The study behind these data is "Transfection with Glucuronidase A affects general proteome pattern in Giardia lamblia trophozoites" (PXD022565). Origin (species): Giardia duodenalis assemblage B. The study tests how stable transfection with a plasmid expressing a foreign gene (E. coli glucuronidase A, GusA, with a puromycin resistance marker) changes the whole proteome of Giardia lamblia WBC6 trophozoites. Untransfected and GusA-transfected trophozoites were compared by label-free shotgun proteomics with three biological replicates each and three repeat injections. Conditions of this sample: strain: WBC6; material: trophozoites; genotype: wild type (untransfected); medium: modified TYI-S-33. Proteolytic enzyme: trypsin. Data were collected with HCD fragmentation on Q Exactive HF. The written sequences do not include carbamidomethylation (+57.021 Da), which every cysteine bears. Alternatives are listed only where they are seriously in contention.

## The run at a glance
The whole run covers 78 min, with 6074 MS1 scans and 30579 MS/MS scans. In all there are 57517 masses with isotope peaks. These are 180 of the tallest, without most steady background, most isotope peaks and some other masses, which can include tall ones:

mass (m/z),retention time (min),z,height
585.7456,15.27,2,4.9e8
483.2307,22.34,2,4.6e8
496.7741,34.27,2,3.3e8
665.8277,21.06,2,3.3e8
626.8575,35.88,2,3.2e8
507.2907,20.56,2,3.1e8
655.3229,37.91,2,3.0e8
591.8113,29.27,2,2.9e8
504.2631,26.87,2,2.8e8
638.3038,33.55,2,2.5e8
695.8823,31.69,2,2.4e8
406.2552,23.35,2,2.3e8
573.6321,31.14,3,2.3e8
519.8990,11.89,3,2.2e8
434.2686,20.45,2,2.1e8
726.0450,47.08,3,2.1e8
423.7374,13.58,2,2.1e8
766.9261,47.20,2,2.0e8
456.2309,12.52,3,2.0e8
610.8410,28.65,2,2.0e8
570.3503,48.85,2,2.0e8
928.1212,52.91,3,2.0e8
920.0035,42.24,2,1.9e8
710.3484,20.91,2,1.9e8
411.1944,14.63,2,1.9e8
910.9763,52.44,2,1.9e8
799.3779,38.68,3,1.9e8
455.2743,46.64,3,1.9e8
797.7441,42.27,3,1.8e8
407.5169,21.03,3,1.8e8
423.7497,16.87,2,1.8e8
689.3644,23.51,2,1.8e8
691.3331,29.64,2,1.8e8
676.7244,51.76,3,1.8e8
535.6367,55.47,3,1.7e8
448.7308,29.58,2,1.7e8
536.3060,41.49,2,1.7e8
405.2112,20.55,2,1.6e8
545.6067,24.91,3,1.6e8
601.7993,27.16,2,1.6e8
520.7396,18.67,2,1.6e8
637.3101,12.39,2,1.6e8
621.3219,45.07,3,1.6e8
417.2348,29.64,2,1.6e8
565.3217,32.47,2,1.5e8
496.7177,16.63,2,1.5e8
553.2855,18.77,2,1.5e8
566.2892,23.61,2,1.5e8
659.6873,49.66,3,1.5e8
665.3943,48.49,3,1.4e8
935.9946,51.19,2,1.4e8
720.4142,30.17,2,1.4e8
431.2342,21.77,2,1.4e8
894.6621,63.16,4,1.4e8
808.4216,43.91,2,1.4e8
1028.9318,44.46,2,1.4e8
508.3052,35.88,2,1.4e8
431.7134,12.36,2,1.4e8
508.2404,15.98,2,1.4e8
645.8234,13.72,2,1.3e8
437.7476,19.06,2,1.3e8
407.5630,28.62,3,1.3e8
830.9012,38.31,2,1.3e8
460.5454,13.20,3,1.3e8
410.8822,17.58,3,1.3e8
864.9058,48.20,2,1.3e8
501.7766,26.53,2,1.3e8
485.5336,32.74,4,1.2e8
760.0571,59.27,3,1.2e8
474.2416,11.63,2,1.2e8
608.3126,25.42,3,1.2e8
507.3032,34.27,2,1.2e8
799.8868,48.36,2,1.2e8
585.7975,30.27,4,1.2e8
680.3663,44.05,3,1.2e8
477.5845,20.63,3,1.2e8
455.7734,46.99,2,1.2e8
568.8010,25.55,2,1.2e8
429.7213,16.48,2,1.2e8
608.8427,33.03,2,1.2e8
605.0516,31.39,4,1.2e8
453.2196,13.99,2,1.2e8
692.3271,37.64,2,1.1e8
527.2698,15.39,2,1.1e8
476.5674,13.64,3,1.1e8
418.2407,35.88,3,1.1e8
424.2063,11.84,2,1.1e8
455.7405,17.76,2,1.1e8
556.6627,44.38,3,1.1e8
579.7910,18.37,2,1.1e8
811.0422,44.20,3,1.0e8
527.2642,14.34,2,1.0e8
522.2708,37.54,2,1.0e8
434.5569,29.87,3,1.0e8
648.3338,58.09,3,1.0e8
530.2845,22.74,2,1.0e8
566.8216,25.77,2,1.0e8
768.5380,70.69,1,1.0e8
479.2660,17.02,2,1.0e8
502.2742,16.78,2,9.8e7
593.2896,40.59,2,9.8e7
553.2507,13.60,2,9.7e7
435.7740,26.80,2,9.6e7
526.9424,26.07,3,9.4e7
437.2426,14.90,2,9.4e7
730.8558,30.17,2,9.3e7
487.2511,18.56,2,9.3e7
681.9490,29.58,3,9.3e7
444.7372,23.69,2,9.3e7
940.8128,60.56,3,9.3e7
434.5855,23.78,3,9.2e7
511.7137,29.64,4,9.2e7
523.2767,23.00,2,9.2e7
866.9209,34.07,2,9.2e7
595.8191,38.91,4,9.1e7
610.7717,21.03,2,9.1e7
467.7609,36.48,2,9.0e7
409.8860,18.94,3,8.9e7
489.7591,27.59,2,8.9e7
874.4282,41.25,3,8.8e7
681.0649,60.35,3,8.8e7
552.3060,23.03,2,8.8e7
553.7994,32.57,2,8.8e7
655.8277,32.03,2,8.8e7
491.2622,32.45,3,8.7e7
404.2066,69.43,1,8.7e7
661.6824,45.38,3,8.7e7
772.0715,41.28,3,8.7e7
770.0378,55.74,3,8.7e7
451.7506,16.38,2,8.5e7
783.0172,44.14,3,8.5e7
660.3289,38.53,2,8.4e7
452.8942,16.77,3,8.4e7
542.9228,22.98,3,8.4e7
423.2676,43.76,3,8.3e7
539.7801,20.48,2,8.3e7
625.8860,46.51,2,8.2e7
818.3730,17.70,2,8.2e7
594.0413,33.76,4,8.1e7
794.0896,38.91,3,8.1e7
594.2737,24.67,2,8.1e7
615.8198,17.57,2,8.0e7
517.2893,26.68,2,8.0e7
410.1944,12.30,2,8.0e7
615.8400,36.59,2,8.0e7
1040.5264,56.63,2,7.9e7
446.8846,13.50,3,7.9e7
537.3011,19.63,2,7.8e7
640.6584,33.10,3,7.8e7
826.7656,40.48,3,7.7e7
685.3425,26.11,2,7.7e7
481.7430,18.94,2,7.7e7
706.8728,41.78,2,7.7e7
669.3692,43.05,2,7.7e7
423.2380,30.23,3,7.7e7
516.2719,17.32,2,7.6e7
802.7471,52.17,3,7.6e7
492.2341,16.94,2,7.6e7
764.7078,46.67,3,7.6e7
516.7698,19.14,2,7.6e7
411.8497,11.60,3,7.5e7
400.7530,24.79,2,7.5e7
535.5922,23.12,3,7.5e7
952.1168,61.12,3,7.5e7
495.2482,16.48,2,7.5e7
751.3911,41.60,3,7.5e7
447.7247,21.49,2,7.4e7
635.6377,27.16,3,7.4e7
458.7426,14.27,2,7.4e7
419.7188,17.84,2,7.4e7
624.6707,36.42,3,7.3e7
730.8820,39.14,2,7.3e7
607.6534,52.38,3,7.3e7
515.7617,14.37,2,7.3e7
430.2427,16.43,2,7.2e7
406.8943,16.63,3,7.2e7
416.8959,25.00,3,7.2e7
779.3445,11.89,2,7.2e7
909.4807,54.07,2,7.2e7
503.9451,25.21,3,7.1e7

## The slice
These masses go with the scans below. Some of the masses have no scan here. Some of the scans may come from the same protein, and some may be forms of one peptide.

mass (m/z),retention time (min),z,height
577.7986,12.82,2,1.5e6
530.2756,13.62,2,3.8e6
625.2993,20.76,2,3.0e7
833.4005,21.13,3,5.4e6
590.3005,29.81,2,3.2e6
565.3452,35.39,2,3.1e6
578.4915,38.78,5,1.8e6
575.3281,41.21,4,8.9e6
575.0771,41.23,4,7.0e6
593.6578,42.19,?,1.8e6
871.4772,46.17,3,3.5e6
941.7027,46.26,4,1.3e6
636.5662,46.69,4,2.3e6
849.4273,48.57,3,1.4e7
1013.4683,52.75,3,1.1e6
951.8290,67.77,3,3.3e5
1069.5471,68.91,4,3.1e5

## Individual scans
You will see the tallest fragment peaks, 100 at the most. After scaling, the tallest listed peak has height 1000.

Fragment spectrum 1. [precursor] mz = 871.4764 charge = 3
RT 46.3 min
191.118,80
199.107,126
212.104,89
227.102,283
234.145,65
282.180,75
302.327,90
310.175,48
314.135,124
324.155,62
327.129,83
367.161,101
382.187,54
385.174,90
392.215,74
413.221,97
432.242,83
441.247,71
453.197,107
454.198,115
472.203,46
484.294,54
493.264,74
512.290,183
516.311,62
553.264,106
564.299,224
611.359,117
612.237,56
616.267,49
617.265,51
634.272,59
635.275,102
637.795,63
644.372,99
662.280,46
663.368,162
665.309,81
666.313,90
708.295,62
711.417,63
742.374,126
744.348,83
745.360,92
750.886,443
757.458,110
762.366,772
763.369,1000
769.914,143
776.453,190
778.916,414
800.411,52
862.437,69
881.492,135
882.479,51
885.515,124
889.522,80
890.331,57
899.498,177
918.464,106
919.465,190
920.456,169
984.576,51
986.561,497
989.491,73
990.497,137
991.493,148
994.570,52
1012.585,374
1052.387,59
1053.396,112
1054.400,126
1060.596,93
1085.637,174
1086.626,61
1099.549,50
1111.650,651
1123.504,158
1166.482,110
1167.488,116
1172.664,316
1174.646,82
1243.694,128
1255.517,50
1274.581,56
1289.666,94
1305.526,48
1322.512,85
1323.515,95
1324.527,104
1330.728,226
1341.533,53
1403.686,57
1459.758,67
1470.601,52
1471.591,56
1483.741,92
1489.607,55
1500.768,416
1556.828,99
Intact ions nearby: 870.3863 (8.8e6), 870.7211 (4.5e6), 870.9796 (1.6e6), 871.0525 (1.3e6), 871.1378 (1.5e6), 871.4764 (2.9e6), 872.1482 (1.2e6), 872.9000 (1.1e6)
Candidate: no confident match

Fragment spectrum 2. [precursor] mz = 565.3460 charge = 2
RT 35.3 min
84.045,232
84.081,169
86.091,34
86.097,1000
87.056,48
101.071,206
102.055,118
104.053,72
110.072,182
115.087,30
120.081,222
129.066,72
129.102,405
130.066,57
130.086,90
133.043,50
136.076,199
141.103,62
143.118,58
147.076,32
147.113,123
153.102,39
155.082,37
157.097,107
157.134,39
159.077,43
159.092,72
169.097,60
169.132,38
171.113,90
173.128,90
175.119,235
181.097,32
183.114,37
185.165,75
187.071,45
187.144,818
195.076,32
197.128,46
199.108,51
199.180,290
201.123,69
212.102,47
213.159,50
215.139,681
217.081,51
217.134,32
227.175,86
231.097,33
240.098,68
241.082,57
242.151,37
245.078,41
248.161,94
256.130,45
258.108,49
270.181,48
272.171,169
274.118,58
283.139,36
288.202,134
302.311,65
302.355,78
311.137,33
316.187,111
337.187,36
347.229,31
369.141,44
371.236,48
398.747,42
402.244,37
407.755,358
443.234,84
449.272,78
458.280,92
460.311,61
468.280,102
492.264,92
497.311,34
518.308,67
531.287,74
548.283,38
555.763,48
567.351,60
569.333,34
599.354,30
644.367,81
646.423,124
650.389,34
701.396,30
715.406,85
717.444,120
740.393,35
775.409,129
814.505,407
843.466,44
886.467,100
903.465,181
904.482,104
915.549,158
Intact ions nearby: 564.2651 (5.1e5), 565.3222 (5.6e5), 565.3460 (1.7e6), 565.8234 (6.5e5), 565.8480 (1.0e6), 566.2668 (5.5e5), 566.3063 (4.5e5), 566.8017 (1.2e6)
Candidate: TLTPASVLVTK
Confidence: confident
Matched peaks:
y1: 147.113
y2: 248.161
y3: 347.229
y4: 460.311
y7: 717.444
y8: 814.505
y8 2+: 407.755
y9: 915.549
y9 2+: 458.280
b2: 215.139
b3: 316.187
y1-H2O: 129.102
y1-NH3: 130.086
y8-H2O 2+: 398.747
y9-H2O 2+: 449.272
b2-H2O: 197.128
a2: 187.144
internal PA-CO: 141.103
internal AS: 159.077
internal PA: 169.097
internal TP-CO: 171.113
internal VT-CO: 173.128
internal TP-H2O: 181.097
internal VT-H2O: 183.114
internal VL-CO: 185.165
internal TP: 199.108
internal VT: 201.123
internal VL: 213.159
internal PAS: 256.130
internal PASVL: 468.280
internal PASVLV: 567.351
imm K-NH3: 84.081
imm L/I: 86.097

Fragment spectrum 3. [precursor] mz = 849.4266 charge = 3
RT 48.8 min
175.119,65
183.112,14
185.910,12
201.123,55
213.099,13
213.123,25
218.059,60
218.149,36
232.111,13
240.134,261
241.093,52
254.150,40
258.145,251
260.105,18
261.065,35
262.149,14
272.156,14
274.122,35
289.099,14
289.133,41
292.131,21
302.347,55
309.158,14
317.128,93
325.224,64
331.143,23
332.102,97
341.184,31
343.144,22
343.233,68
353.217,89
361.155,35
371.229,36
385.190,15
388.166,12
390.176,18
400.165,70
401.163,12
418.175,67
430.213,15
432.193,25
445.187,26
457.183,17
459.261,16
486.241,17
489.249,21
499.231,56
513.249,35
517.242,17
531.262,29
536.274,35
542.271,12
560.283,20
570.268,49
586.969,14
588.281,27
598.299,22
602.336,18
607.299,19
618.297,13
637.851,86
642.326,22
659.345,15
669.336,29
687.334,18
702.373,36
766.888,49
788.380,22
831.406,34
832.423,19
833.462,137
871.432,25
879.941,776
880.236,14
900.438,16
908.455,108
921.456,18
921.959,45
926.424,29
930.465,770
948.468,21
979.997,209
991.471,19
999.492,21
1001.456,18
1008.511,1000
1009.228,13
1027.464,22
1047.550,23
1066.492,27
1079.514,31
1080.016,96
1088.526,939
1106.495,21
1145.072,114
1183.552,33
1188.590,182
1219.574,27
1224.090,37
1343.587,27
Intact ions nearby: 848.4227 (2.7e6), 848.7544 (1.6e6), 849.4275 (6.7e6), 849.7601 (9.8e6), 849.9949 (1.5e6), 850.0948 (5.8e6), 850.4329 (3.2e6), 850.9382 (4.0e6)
Candidate: VASLCGVTPEEEARVDQFVAAAAR
Confidence: confident
Matched peaks:
y1: 175.119
y5: 459.261
y8: 833.462
y10: 1047.550
y11 2+: 602.336
y12 2+: 637.851
y13 2+: 702.373
y14 2+: 766.888
y15 2+: 831.406
y16 2+: 879.941
y17 2+: 930.465
y18 2+: 979.997
y19 2+: 1008.511
y20 2+: 1088.526
y21 2+: 1145.072
y22 2+: 1188.590
y23 2+: 1224.090
b3: 258.145
b4: 371.229
b5: 531.262
b6: 588.281
b20 2+: 1080.016
y16-NH3 2+: 871.432
y17-NH3 2+: 921.959
y19-H2O 2+: 999.492
y20-H2O 2+: 1079.514
b3-H2O: 240.134
b4-H2O: 353.217
b5-H2O: 513.249
b6-H2O: 570.268
b7-H2O: 669.336
a4: 343.233
a6: 560.283
internal SL-H2O: 183.112
internal SL: 201.123
internal CG: 218.059
internal LC: 274.122
internal CGV: 317.128
internal LCG: 331.143
internal SLC-H2O: 343.144
internal SLC: 361.155
internal SLCG: 418.175
internal LCGV: 430.213
internal ASLC: 432.193

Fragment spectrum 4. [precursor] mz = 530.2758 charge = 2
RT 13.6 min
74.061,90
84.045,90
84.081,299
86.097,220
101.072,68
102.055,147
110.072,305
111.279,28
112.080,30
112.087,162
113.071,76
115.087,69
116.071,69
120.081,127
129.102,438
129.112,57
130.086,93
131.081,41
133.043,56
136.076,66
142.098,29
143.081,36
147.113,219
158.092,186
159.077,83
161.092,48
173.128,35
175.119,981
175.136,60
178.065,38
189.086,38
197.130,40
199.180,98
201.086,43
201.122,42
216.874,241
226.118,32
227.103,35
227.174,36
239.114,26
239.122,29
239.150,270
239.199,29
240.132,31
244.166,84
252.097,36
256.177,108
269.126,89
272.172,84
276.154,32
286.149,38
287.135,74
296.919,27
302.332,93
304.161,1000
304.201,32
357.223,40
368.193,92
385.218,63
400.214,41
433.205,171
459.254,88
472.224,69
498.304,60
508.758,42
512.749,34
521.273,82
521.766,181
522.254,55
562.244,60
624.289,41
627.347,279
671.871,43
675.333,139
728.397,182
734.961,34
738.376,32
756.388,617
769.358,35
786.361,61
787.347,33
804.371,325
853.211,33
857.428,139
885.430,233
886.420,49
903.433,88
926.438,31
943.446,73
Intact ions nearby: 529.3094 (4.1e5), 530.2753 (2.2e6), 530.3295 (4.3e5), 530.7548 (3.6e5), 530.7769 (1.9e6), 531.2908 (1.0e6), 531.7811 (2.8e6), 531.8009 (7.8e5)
Candidate: VRELEEER
Confidence: confident
Matched peaks:
y1: 175.119
y2: 304.161
y3: 433.205
y4: 562.244
y5: 675.333
y6: 804.371
b2: 256.177
b3: 385.218
b4: 498.304
b5: 627.347
b6: 756.388
b7: 885.430
y1-NH3: 158.092
y2-H2O: 286.149
y2-NH3: 287.135
y6-H2O: 786.361
y6-NH3: 787.347
y7-NH3: 943.446
y7-NH3 2+: 472.224
b2-NH3: 239.150
b3-NH3: 368.193
b6-H2O: 738.376
a3: 357.223
a6: 728.397
precursor-H2O 2+: 521.273
precursor-NH3 2+: 521.766
imm E-H2O: 84.045
imm L/I: 86.097
imm E: 102.055
imm R-NH3: 112.087
imm R: 129.112

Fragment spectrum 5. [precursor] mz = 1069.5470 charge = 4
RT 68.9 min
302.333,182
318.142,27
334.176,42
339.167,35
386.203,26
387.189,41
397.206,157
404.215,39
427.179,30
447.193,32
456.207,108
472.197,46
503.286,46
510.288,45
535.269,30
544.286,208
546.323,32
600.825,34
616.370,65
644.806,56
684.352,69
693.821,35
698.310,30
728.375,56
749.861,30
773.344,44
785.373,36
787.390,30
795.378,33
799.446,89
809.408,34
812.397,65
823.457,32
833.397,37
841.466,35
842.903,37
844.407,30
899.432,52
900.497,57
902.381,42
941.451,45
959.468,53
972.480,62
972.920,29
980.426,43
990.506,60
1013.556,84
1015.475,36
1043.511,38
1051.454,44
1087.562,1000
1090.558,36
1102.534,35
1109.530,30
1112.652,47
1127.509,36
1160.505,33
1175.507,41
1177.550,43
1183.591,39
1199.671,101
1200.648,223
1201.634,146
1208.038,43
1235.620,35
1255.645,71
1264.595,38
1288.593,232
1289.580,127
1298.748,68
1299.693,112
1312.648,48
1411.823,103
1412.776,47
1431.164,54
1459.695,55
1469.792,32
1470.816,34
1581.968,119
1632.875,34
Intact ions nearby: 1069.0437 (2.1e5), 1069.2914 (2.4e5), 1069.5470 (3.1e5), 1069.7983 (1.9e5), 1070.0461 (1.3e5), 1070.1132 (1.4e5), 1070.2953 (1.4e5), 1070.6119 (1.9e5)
Candidate: KDPDPGYELCLPLADISDDTQALLYGLVIPGTTDLVQEK as its M+2 isotope
Confidence: confident
Matched peaks:
y3: 404.215
y4: 503.286
y5: 616.370
y9: 990.506
y10: 1087.562
y10 2+: 544.286
y11: 1200.648
y11 2+: 600.825
y12: 1299.693
y13: 1412.776
y14: 1469.792
y15: 1632.875
b4: 456.207
b7: 773.344
b8: 902.381
b9: 1015.475
b10: 1175.507
b11: 1288.593
b11 2+: 644.806
b13 2+: 749.861
b14 2+: 785.373
b15 2+: 842.903
b16 2+: 899.432
b22 2+: 1208.038
b23 2+: 1264.595
b26 2+: 1431.164
y3-H2O: 386.203
y3-NH3: 387.189
y9-H2O: 972.480
b24-NH3 2+: 1312.648
internal PGY: 318.142
internal LYG: 334.176
internal PLAD: 397.206
internal PLADI: 510.288

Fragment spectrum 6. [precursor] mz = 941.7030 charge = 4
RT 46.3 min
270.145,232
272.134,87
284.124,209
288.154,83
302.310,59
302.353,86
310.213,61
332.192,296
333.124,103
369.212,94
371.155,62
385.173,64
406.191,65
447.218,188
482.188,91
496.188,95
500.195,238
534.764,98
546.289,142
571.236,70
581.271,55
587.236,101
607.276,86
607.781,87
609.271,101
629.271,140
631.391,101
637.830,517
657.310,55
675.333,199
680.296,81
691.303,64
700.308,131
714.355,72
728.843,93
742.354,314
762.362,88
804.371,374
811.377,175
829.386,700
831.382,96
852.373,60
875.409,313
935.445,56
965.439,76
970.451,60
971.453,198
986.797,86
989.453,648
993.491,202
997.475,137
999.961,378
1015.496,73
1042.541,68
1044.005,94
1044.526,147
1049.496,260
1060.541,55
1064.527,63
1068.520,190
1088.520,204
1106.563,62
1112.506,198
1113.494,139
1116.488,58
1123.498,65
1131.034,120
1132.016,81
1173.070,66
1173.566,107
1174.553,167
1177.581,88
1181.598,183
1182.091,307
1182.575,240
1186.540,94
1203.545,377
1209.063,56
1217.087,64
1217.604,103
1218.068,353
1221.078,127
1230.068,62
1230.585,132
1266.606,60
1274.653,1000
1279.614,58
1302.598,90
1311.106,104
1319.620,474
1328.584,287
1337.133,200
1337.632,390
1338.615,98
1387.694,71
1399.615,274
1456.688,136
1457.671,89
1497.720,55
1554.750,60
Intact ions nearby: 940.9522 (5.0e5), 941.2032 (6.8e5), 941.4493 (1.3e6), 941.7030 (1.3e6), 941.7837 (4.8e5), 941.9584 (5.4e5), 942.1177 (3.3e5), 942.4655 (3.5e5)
Candidate: DRPEMLSPADTDAPLVLHAGPMGSVDVNAEEVDGQK as its M+3 isotope
Confidence: confident
Matched peaks:
y3: 332.192
y4: 447.218
y5: 546.289
y6: 675.333
y7: 804.371
y8: 875.409
y9: 989.453
y10: 1088.520
y11: 1203.545
y12: 1302.598
y19 2+: 970.451
y23 2+: 1181.598
y24 2+: 1217.087
b2: 272.134
b5: 629.271
b6: 742.354
b7: 829.386
b9: 997.475
b10: 1112.506
b11 2+: 607.276
b12: 1328.584
b13: 1399.615
b13 2+: 700.308
b19 2+: 1015.496
b20 2+: 1044.005
b24 2+: 1230.068
b25 2+: 1279.614
b26 2+: 1337.133
y6-H2O: 657.310
y9-H2O: 971.453
y23-NH3 2+: 1173.070
b7-H2O: 811.377
b7-H2O 2+: 406.191
b13-H2O 2+: 691.303
b23-H2O 2+: 1177.581
b24-H2O 2+: 1221.078
a6: 714.355
internal PAD: 284.124
internal PLV: 310.213
internal LSPA: 369.212
internal SPAD: 371.155
internal PADT: 385.173
internal PADTD: 500.195
internal PADTDA: 571.236
internal PLVLHA: 631.391
b11 2+ iso1: 607.781
y23-NH3 2+ iso1: 1173.566
y23 2+ iso1: 1182.091
b26 2+ iso1: 1337.632

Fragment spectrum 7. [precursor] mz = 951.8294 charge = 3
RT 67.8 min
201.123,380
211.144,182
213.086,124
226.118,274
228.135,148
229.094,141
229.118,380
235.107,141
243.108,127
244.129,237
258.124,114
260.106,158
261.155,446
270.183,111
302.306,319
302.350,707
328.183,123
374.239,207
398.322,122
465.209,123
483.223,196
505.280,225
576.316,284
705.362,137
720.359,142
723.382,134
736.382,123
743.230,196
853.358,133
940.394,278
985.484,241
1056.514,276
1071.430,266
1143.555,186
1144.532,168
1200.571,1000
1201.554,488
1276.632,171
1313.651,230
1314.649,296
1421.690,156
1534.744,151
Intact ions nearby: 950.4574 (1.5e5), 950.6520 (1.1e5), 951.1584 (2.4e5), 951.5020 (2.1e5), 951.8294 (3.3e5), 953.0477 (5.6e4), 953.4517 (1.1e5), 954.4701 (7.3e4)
Candidate: GTNNINQLDKIVEVLGSADFFAMINK as its M+2 isotope
Confidence: fairly confident
Matched peaks:
y2: 261.155
y3: 374.239
y4: 505.280
y5: 576.316
y6: 723.382
y8: 985.484
y9: 1056.514
y10: 1143.555
y11: 1200.571
y12: 1313.651
y2-NH3: 244.129
b5-NH3: 483.223
internal VLG: 270.183
internal VEV: 328.183
y12 iso1: 1314.649

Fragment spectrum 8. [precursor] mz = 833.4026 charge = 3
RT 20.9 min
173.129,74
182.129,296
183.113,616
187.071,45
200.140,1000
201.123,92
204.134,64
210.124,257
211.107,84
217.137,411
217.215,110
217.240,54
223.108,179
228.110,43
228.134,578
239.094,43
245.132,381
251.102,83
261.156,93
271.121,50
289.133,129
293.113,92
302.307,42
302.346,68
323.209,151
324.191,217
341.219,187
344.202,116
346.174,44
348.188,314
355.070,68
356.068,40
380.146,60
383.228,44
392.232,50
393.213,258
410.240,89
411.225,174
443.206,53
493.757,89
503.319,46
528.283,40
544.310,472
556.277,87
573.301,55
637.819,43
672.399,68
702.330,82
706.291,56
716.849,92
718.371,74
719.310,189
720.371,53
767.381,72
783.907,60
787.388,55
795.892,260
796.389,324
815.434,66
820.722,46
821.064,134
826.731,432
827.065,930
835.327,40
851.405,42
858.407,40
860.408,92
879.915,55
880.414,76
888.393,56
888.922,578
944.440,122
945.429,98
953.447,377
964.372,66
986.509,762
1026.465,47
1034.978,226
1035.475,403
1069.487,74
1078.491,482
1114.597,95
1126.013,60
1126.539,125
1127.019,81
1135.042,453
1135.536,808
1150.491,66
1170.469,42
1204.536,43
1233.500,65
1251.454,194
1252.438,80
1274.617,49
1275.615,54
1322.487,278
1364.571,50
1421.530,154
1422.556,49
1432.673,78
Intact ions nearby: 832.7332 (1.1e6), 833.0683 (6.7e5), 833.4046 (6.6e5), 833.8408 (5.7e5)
Candidate: QVLSYEGEGTGTCKPGCKPVSGGK as its M+2 isotope
Confidence: confident
Matched peaks:
y2: 204.134
y3: 261.156
y4: 348.188
y6: 544.310
y7: 672.399
y10: 986.509
y10 2+: 493.757
y11: 1114.597
y12: 1274.617
y12 2+: 637.819
y14 2+: 716.849
y15 2+: 767.381
y16 2+: 795.892
y17 2+: 860.408
y18 2+: 888.922
y19 2+: 953.447
y20 2+: 1034.978
y21 2+: 1078.491
y22 2+: 1135.042
b2: 228.134
b3: 341.219
y16-NH3 2+: 787.388
y17-H2O 2+: 851.405
y18-H2O 2+: 879.915
y18-NH3 2+: 880.414
y19-H2O 2+: 944.440
y20-NH3 2+: 1026.465
y21-H2O 2+: 1069.487
y22-H2O 2+: 1126.013
y22-NH3 2+: 1126.539
b2-H2O: 210.124
b2-NH3: 211.107
b3-H2O: 323.209
b3-NH3: 324.191
b4-H2O: 410.240
b4-NH3: 411.225
b5-H2O: 573.301
b9-H2O: 945.429
b12-H2O: 1204.536
b13-H2O: 1364.571
a2: 200.140
precursor-H2O 3+: 826.731
precursor-NH3 3+: 827.065
internal LS-CO: 173.129
internal LS-H2O: 183.113
internal EG: 187.071
internal LS: 201.123
internal SY-CO: 223.108
internal SY: 251.102
internal CK: 289.133
internal YE: 293.113
internal SYE: 380.146
internal CKPG: 443.206
y16 2+ iso1: 796.389
y20 2+ iso1: 1035.475
y22 2+ iso1: 1135.536
y12 iso1: 1275.615

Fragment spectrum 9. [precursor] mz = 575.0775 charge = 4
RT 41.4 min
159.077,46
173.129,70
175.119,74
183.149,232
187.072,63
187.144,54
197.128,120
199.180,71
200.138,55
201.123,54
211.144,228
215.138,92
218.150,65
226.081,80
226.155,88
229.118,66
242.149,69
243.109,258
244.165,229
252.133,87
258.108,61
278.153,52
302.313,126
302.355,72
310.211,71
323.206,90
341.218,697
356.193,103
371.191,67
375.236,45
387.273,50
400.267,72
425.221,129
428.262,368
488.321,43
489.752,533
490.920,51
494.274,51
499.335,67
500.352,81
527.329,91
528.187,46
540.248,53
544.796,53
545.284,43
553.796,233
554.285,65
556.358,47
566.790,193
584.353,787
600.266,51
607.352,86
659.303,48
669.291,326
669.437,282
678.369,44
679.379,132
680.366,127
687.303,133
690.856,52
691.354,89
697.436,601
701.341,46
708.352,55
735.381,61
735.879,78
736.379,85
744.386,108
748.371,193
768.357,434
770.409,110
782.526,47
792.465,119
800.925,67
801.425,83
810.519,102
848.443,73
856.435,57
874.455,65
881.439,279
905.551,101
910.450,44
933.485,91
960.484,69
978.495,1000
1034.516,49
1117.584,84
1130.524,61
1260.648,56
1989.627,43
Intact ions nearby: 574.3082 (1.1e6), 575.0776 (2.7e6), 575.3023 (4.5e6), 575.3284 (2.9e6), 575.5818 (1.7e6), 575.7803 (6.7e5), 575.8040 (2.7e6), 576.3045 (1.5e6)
Candidate: RTVAVGIIQEIDKEEFKPPK
Confidence: confident
Matched peaks:
y2: 244.165
y3: 341.218
y7: 874.455
y9: 1117.584
y11 2+: 680.366
y12 2+: 744.386
y13 2+: 800.925
b4: 428.262
b5: 527.329
b6: 584.353
b7: 697.436
b8: 810.519
y2-H2O: 226.155
y3-H2O: 323.206
y12-H2O 2+: 735.381
y12-NH3 2+: 735.879
a4: 400.267
a5: 499.335
a6: 556.358
a7: 669.437
a8: 782.526
internal IQE: 371.191
y12-NH3 2+ iso1: 736.379
y13 2+ iso1: 801.425

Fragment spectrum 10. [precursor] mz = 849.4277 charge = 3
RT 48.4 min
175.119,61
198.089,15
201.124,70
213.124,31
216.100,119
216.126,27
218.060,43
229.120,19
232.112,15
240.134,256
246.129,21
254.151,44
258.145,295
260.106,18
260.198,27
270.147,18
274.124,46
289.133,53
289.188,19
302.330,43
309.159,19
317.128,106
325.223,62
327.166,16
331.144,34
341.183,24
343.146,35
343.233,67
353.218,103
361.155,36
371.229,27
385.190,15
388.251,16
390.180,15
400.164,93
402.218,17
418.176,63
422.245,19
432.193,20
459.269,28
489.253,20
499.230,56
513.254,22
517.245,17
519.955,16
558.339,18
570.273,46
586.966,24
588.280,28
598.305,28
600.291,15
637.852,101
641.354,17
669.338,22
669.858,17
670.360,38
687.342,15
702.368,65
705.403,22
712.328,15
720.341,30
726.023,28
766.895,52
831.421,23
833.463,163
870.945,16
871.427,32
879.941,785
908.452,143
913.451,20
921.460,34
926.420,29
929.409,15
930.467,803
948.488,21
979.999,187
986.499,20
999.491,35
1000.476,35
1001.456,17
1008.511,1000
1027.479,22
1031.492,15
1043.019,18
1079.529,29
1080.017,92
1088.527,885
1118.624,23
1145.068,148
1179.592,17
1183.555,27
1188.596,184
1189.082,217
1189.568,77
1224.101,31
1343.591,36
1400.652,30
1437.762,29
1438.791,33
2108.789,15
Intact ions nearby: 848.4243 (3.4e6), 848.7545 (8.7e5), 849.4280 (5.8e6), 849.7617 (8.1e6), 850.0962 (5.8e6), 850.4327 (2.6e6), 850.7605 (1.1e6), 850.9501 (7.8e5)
The same precursor as scan 3 and at about the same time. The peaks in common include scan 3's y16 2+, y17 2+, y18 2+, y19 2+, y20 2+, y21 2+, y22 2+ and y23 2+.
Candidate: VASLCGVTPEEEARVDQFVAAAAR
Confidence: confident
Matched peaks:
y1: 175.119
y5: 459.269
y6: 558.339
y7: 705.403
y8: 833.463
y9: 948.488
y12 2+: 637.852
y13 2+: 702.368
y14 2+: 766.895
y15 2+: 831.421
y16 2+: 879.941
y17 2+: 930.467
y18 2+: 979.999
y19 2+: 1008.511
y20 2+: 1088.527
y21 2+: 1145.068
y22 2+: 1188.596
y23 2+: 1224.101
b3: 258.145
b4: 371.229
b6: 588.280
b7: 687.342
b20 2+: 1080.017
y16-H2O 2+: 870.945
y16-NH3 2+: 871.427
y17-H2O 2+: 921.460
y20-H2O 2+: 1079.529
y22-H2O 2+: 1179.592
b3-H2O: 240.134
b4-H2O: 353.218
b5-H2O: 513.254
b6-H2O: 570.273
b7-H2O: 669.338
a4: 343.233
internal SL: 201.124
internal CG: 218.060
internal LC-CO: 246.129
internal LC: 274.124
internal CGV: 317.128
internal LCG: 331.144
internal SLC-H2O: 343.146
internal SLC: 361.155
internal SLCG: 418.176
internal ASLC: 432.193
internal PEEEAR: 712.328

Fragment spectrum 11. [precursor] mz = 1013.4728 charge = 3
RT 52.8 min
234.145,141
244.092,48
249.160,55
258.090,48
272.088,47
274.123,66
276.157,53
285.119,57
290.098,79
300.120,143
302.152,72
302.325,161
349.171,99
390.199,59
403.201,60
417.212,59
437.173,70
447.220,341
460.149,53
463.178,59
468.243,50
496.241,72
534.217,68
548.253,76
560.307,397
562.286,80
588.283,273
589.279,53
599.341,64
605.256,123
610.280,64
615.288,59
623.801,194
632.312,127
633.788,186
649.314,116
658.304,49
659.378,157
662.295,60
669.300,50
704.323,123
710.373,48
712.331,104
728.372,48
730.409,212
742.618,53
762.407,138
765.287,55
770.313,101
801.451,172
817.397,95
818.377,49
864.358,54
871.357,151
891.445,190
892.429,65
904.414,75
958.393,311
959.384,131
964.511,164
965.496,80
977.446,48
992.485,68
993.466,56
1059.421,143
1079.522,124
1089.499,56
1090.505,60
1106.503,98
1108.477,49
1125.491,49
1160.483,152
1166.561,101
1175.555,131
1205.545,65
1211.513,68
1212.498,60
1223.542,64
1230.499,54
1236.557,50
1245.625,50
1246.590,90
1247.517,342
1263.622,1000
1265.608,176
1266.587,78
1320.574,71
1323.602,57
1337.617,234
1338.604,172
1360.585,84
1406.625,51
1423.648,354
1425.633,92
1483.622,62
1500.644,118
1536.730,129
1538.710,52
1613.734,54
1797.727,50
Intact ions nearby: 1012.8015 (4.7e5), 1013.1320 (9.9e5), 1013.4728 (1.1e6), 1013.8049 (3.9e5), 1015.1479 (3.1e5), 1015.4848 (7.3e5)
Candidate: YPSTSLLETNCAYLCPSDYAAVLGNEK as its M+2 isotope
Confidence: confident
Matched peaks:
y2: 276.157
y3: 390.199
y4: 447.220
y5: 560.307
y6: 659.378
y7: 730.409
y8: 801.451
y9: 964.511
y10: 1079.522
y11: 1166.561
y12: 1263.622
y12 2+: 632.312
y13: 1423.648
y13 2+: 712.331
y14: 1536.730
b6: 649.314
b7: 762.407
b8: 891.445
b9: 992.485
b11: 1266.587
b12: 1337.617
b13: 1500.644
b14: 1613.734
y12-H2O: 1245.625
y12-NH3: 1246.590
y12-NH3 2+: 623.801
y13-NH3: 1406.625
b10-NH3: 1089.499
b12-NH3: 1320.574
b13-NH3: 1483.622
internal NE: 244.092
internal CP: 258.090
internal LC: 274.123
internal PSD: 300.120
internal CPSD: 460.149
internal PSDYA: 534.217
internal PSTSLL: 599.341
internal PSDYAA: 605.256
b10-NH3 iso1: 1090.505

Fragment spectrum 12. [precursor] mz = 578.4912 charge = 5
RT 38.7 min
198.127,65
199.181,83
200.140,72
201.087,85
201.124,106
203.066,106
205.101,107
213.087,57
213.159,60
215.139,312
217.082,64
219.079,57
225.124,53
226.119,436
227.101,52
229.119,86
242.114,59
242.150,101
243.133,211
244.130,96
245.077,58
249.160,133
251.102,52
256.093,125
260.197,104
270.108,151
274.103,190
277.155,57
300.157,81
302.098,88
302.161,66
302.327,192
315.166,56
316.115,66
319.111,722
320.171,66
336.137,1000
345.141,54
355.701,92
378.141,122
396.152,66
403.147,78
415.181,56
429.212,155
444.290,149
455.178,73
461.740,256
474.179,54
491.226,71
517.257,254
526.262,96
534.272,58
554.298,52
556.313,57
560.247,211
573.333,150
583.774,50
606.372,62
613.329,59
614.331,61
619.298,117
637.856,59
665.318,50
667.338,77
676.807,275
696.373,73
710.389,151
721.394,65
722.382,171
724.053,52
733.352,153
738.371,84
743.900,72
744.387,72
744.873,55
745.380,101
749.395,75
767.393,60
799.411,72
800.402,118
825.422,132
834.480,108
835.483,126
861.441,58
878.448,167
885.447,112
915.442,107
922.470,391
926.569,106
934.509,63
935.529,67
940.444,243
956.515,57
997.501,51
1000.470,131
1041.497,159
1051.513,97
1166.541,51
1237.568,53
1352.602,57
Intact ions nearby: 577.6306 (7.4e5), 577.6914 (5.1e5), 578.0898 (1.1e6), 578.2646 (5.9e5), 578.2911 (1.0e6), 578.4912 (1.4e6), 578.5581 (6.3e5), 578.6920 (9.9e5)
Candidate: GSVASDAEVLKHNLIDADEPDHEAVVR as its M+2 isotope
Confidence: confident
Matched peaks:
y4: 444.290
y5: 573.333
y6: 710.389
y6 2+: 355.701
y7: 825.422
y8: 922.470
y8 2+: 461.740
y9: 1051.513
y9 2+: 526.262
y10: 1166.541
y10 2+: 583.774
y11: 1237.568
y11 2+: 619.298
y12: 1352.602
y12 2+: 676.807
y13 2+: 733.352
y16 2+: 915.442
y19 3+: 724.053
b3: 244.130
b4: 315.166
y5-NH3: 556.313
y9-H2O 2+: 517.257
b3-H2O: 226.119
internal ASD-H2O: 256.093
internal ASD: 274.103
internal AEV: 300.157
internal DAD: 302.098
internal DAE: 316.115
internal ASDA: 345.141
internal SDAE: 403.147
internal DAEV: 415.181

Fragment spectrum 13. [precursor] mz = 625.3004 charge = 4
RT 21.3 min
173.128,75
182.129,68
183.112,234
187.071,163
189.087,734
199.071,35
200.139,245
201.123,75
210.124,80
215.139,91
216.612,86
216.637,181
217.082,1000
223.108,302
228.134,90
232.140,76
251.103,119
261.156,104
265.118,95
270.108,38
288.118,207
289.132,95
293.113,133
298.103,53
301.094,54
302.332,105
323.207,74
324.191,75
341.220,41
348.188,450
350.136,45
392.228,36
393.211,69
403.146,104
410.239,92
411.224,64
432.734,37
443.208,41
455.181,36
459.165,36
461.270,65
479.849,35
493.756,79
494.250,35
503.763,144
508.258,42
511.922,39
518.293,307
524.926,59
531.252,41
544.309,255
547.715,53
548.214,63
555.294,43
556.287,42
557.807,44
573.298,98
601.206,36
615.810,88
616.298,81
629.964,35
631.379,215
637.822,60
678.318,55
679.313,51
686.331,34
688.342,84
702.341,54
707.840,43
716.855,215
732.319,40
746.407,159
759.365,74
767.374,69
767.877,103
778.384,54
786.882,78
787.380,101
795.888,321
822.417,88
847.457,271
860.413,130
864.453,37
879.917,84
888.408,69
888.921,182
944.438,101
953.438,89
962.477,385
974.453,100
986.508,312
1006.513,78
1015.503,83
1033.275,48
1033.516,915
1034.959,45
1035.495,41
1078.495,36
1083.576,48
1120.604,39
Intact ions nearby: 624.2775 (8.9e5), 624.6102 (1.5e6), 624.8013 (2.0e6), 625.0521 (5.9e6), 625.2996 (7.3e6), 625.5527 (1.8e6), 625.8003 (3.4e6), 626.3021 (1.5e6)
Candidate: QVLSYEGEGTGTCKPGCKPVSGGK as its M+2 isotope
Confidence: confident
Matched peaks:
y3: 261.156
y4: 348.188
y6: 544.309
y10: 986.508
y10 2+: 493.756
y11 2+: 557.807
y12 2+: 637.822
y13 2+: 688.342
y14 2+: 716.855
y15 2+: 767.374
y15 3+: 511.922
y16 2+: 795.888
y17 2+: 860.413
y18 2+: 888.921
y19 2+: 953.438
y20 2+: 1034.959
y21 2+: 1078.495
b2: 228.134
b3: 341.220
y14-H2O 2+: 707.840
y16-H2O 2+: 786.882
y16-NH3 2+: 787.380
y18-H2O 2+: 879.917
y19-H2O 2+: 944.438
b2-H2O: 210.124
b3-H2O: 323.207
b3-NH3: 324.191
b4-H2O: 410.239
b4-NH3: 411.224
b5-H2O: 573.298
b6-H2O: 702.341
b7-H2O: 759.365
b8-H2O: 888.408
a2: 200.139
internal EGT-H2O: 270.108
internal EGT: 288.118
internal YEG: 350.136
internal CKPG: 443.208
y15 2+ iso1: 767.877

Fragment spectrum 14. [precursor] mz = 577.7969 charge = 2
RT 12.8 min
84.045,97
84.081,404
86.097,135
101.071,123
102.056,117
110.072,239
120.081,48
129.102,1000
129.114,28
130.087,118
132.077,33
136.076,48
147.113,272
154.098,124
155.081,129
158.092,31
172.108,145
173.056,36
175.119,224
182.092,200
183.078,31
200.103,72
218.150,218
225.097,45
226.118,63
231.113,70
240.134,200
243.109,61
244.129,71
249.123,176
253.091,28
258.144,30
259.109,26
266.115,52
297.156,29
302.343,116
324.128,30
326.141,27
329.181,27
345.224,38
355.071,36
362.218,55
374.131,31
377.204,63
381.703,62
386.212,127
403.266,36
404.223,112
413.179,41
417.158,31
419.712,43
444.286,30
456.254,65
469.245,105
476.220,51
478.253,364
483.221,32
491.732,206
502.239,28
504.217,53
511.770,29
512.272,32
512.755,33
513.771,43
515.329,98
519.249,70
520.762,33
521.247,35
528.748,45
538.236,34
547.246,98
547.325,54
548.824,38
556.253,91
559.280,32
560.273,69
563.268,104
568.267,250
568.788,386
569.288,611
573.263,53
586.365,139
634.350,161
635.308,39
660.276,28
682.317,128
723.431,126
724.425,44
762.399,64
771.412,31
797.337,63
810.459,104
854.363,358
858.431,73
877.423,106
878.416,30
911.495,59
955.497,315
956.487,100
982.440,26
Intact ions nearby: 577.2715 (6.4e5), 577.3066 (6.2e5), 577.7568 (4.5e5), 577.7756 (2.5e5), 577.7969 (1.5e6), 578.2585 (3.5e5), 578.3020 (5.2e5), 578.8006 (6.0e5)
Candidate: QAPSHSATSLR
Confidence: confident
Matched peaks:
y1: 175.119
y5: 547.325
y6: 634.350
y7: 771.412
y7 2+: 386.212
y9: 955.497
y9 2+: 478.253
y10 2+: 513.771
b2: 200.103
b3: 297.156
b5: 521.247
y1-NH3: 158.092
y7-H2O 2+: 377.204
y9-H2O 2+: 469.245
b2-H2O: 182.092
b2-NH3: 183.078
b5-NH3: 504.217
a1: 101.071
a2: 172.108
precursor-NH3 2+: 569.288
imm Q-NH3: 84.045
imm L/I: 86.097
imm H: 110.072
imm R: 129.114
Apparently also in the isolation window: GGQTSHAAVVAR (2+, m/z 577.31): b3 243.109, y3 345.224, y5 515.329, y6 586.365, y7 723.431, y8 810.459

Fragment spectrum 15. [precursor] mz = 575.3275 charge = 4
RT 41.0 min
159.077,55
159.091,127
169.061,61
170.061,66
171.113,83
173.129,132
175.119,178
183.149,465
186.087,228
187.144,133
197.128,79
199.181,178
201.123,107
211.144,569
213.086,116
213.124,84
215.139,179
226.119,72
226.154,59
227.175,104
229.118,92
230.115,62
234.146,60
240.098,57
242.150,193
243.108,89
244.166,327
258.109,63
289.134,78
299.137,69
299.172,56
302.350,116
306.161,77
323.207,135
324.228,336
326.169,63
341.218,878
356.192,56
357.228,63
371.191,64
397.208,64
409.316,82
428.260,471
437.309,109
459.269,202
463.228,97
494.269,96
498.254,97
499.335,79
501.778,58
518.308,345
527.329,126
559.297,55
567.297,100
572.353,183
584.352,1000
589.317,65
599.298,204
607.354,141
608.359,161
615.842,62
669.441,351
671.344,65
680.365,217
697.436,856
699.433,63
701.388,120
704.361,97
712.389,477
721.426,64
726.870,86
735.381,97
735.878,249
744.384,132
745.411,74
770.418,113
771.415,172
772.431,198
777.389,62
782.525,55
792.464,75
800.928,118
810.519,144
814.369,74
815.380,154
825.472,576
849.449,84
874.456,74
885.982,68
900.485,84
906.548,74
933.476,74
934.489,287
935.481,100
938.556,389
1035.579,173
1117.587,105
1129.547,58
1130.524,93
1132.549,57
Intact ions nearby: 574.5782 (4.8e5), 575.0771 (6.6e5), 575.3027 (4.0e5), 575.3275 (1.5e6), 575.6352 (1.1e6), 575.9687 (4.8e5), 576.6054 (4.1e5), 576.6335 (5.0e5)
Candidate: RTVAVGIIQEIDKEEFKPPK as its M+1 isotope
Confidence: confident
Matched peaks:
y2: 244.166
y3: 341.218
y3 2+: 171.113
y7: 874.456
y8 2+: 501.778
y9: 1117.587
y9 2+: 559.297
y10 2+: 615.842
y11 2+: 680.365
y12 2+: 744.384
y13 2+: 800.928
y15 2+: 885.982
b3: 357.228
b4: 428.260
b5: 527.329
b6: 584.352
b7: 697.436
b8: 810.519
y2-H2O: 226.154
y3-H2O: 323.207
y12-H2O 2+: 735.381
y12-NH3 2+: 735.878
a5: 499.335
a7: 669.441
a8: 782.525
internal IQE: 371.191

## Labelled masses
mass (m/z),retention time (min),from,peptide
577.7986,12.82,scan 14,QAPSHSATSLR
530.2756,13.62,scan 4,VRELEEER
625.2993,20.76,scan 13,QVLSYEGEGTGTCKPGCKPVSGGK as its M+2 isotope
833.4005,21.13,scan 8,QVLSYEGEGTGTCKPGCKPVSGGK as its M+2 isotope
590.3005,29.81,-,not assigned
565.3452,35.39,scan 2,TLTPASVLVTK
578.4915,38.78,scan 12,GSVASDAEVLKHNLIDADEPDHEAVVR as its M+2 isotope
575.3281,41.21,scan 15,RTVAVGIIQEIDKEEFKPPK as its M+1 isotope
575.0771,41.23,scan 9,RTVAVGIIQEIDKEEFKPPK
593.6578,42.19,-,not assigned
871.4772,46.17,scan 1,not assigned
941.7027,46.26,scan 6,DRPEMLSPADTDAPLVLHAGPMGSVDVNAEEVDGQK as its M+3 isotope
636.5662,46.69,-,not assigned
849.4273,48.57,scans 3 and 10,VASLCGVTPEEEARVDQFVAAAAR
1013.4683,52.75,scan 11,YPSTSLLETNCAYLCPSDYAAVLGNEK as its M+2 isotope
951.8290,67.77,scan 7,GTNNINQLDKIVEVLGSADFFAMINK as its M+2 isotope
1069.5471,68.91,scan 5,KDPDPGYELCLPLADISDDTQALLYGLVIPGTTDLVQEK as its M+2 isotope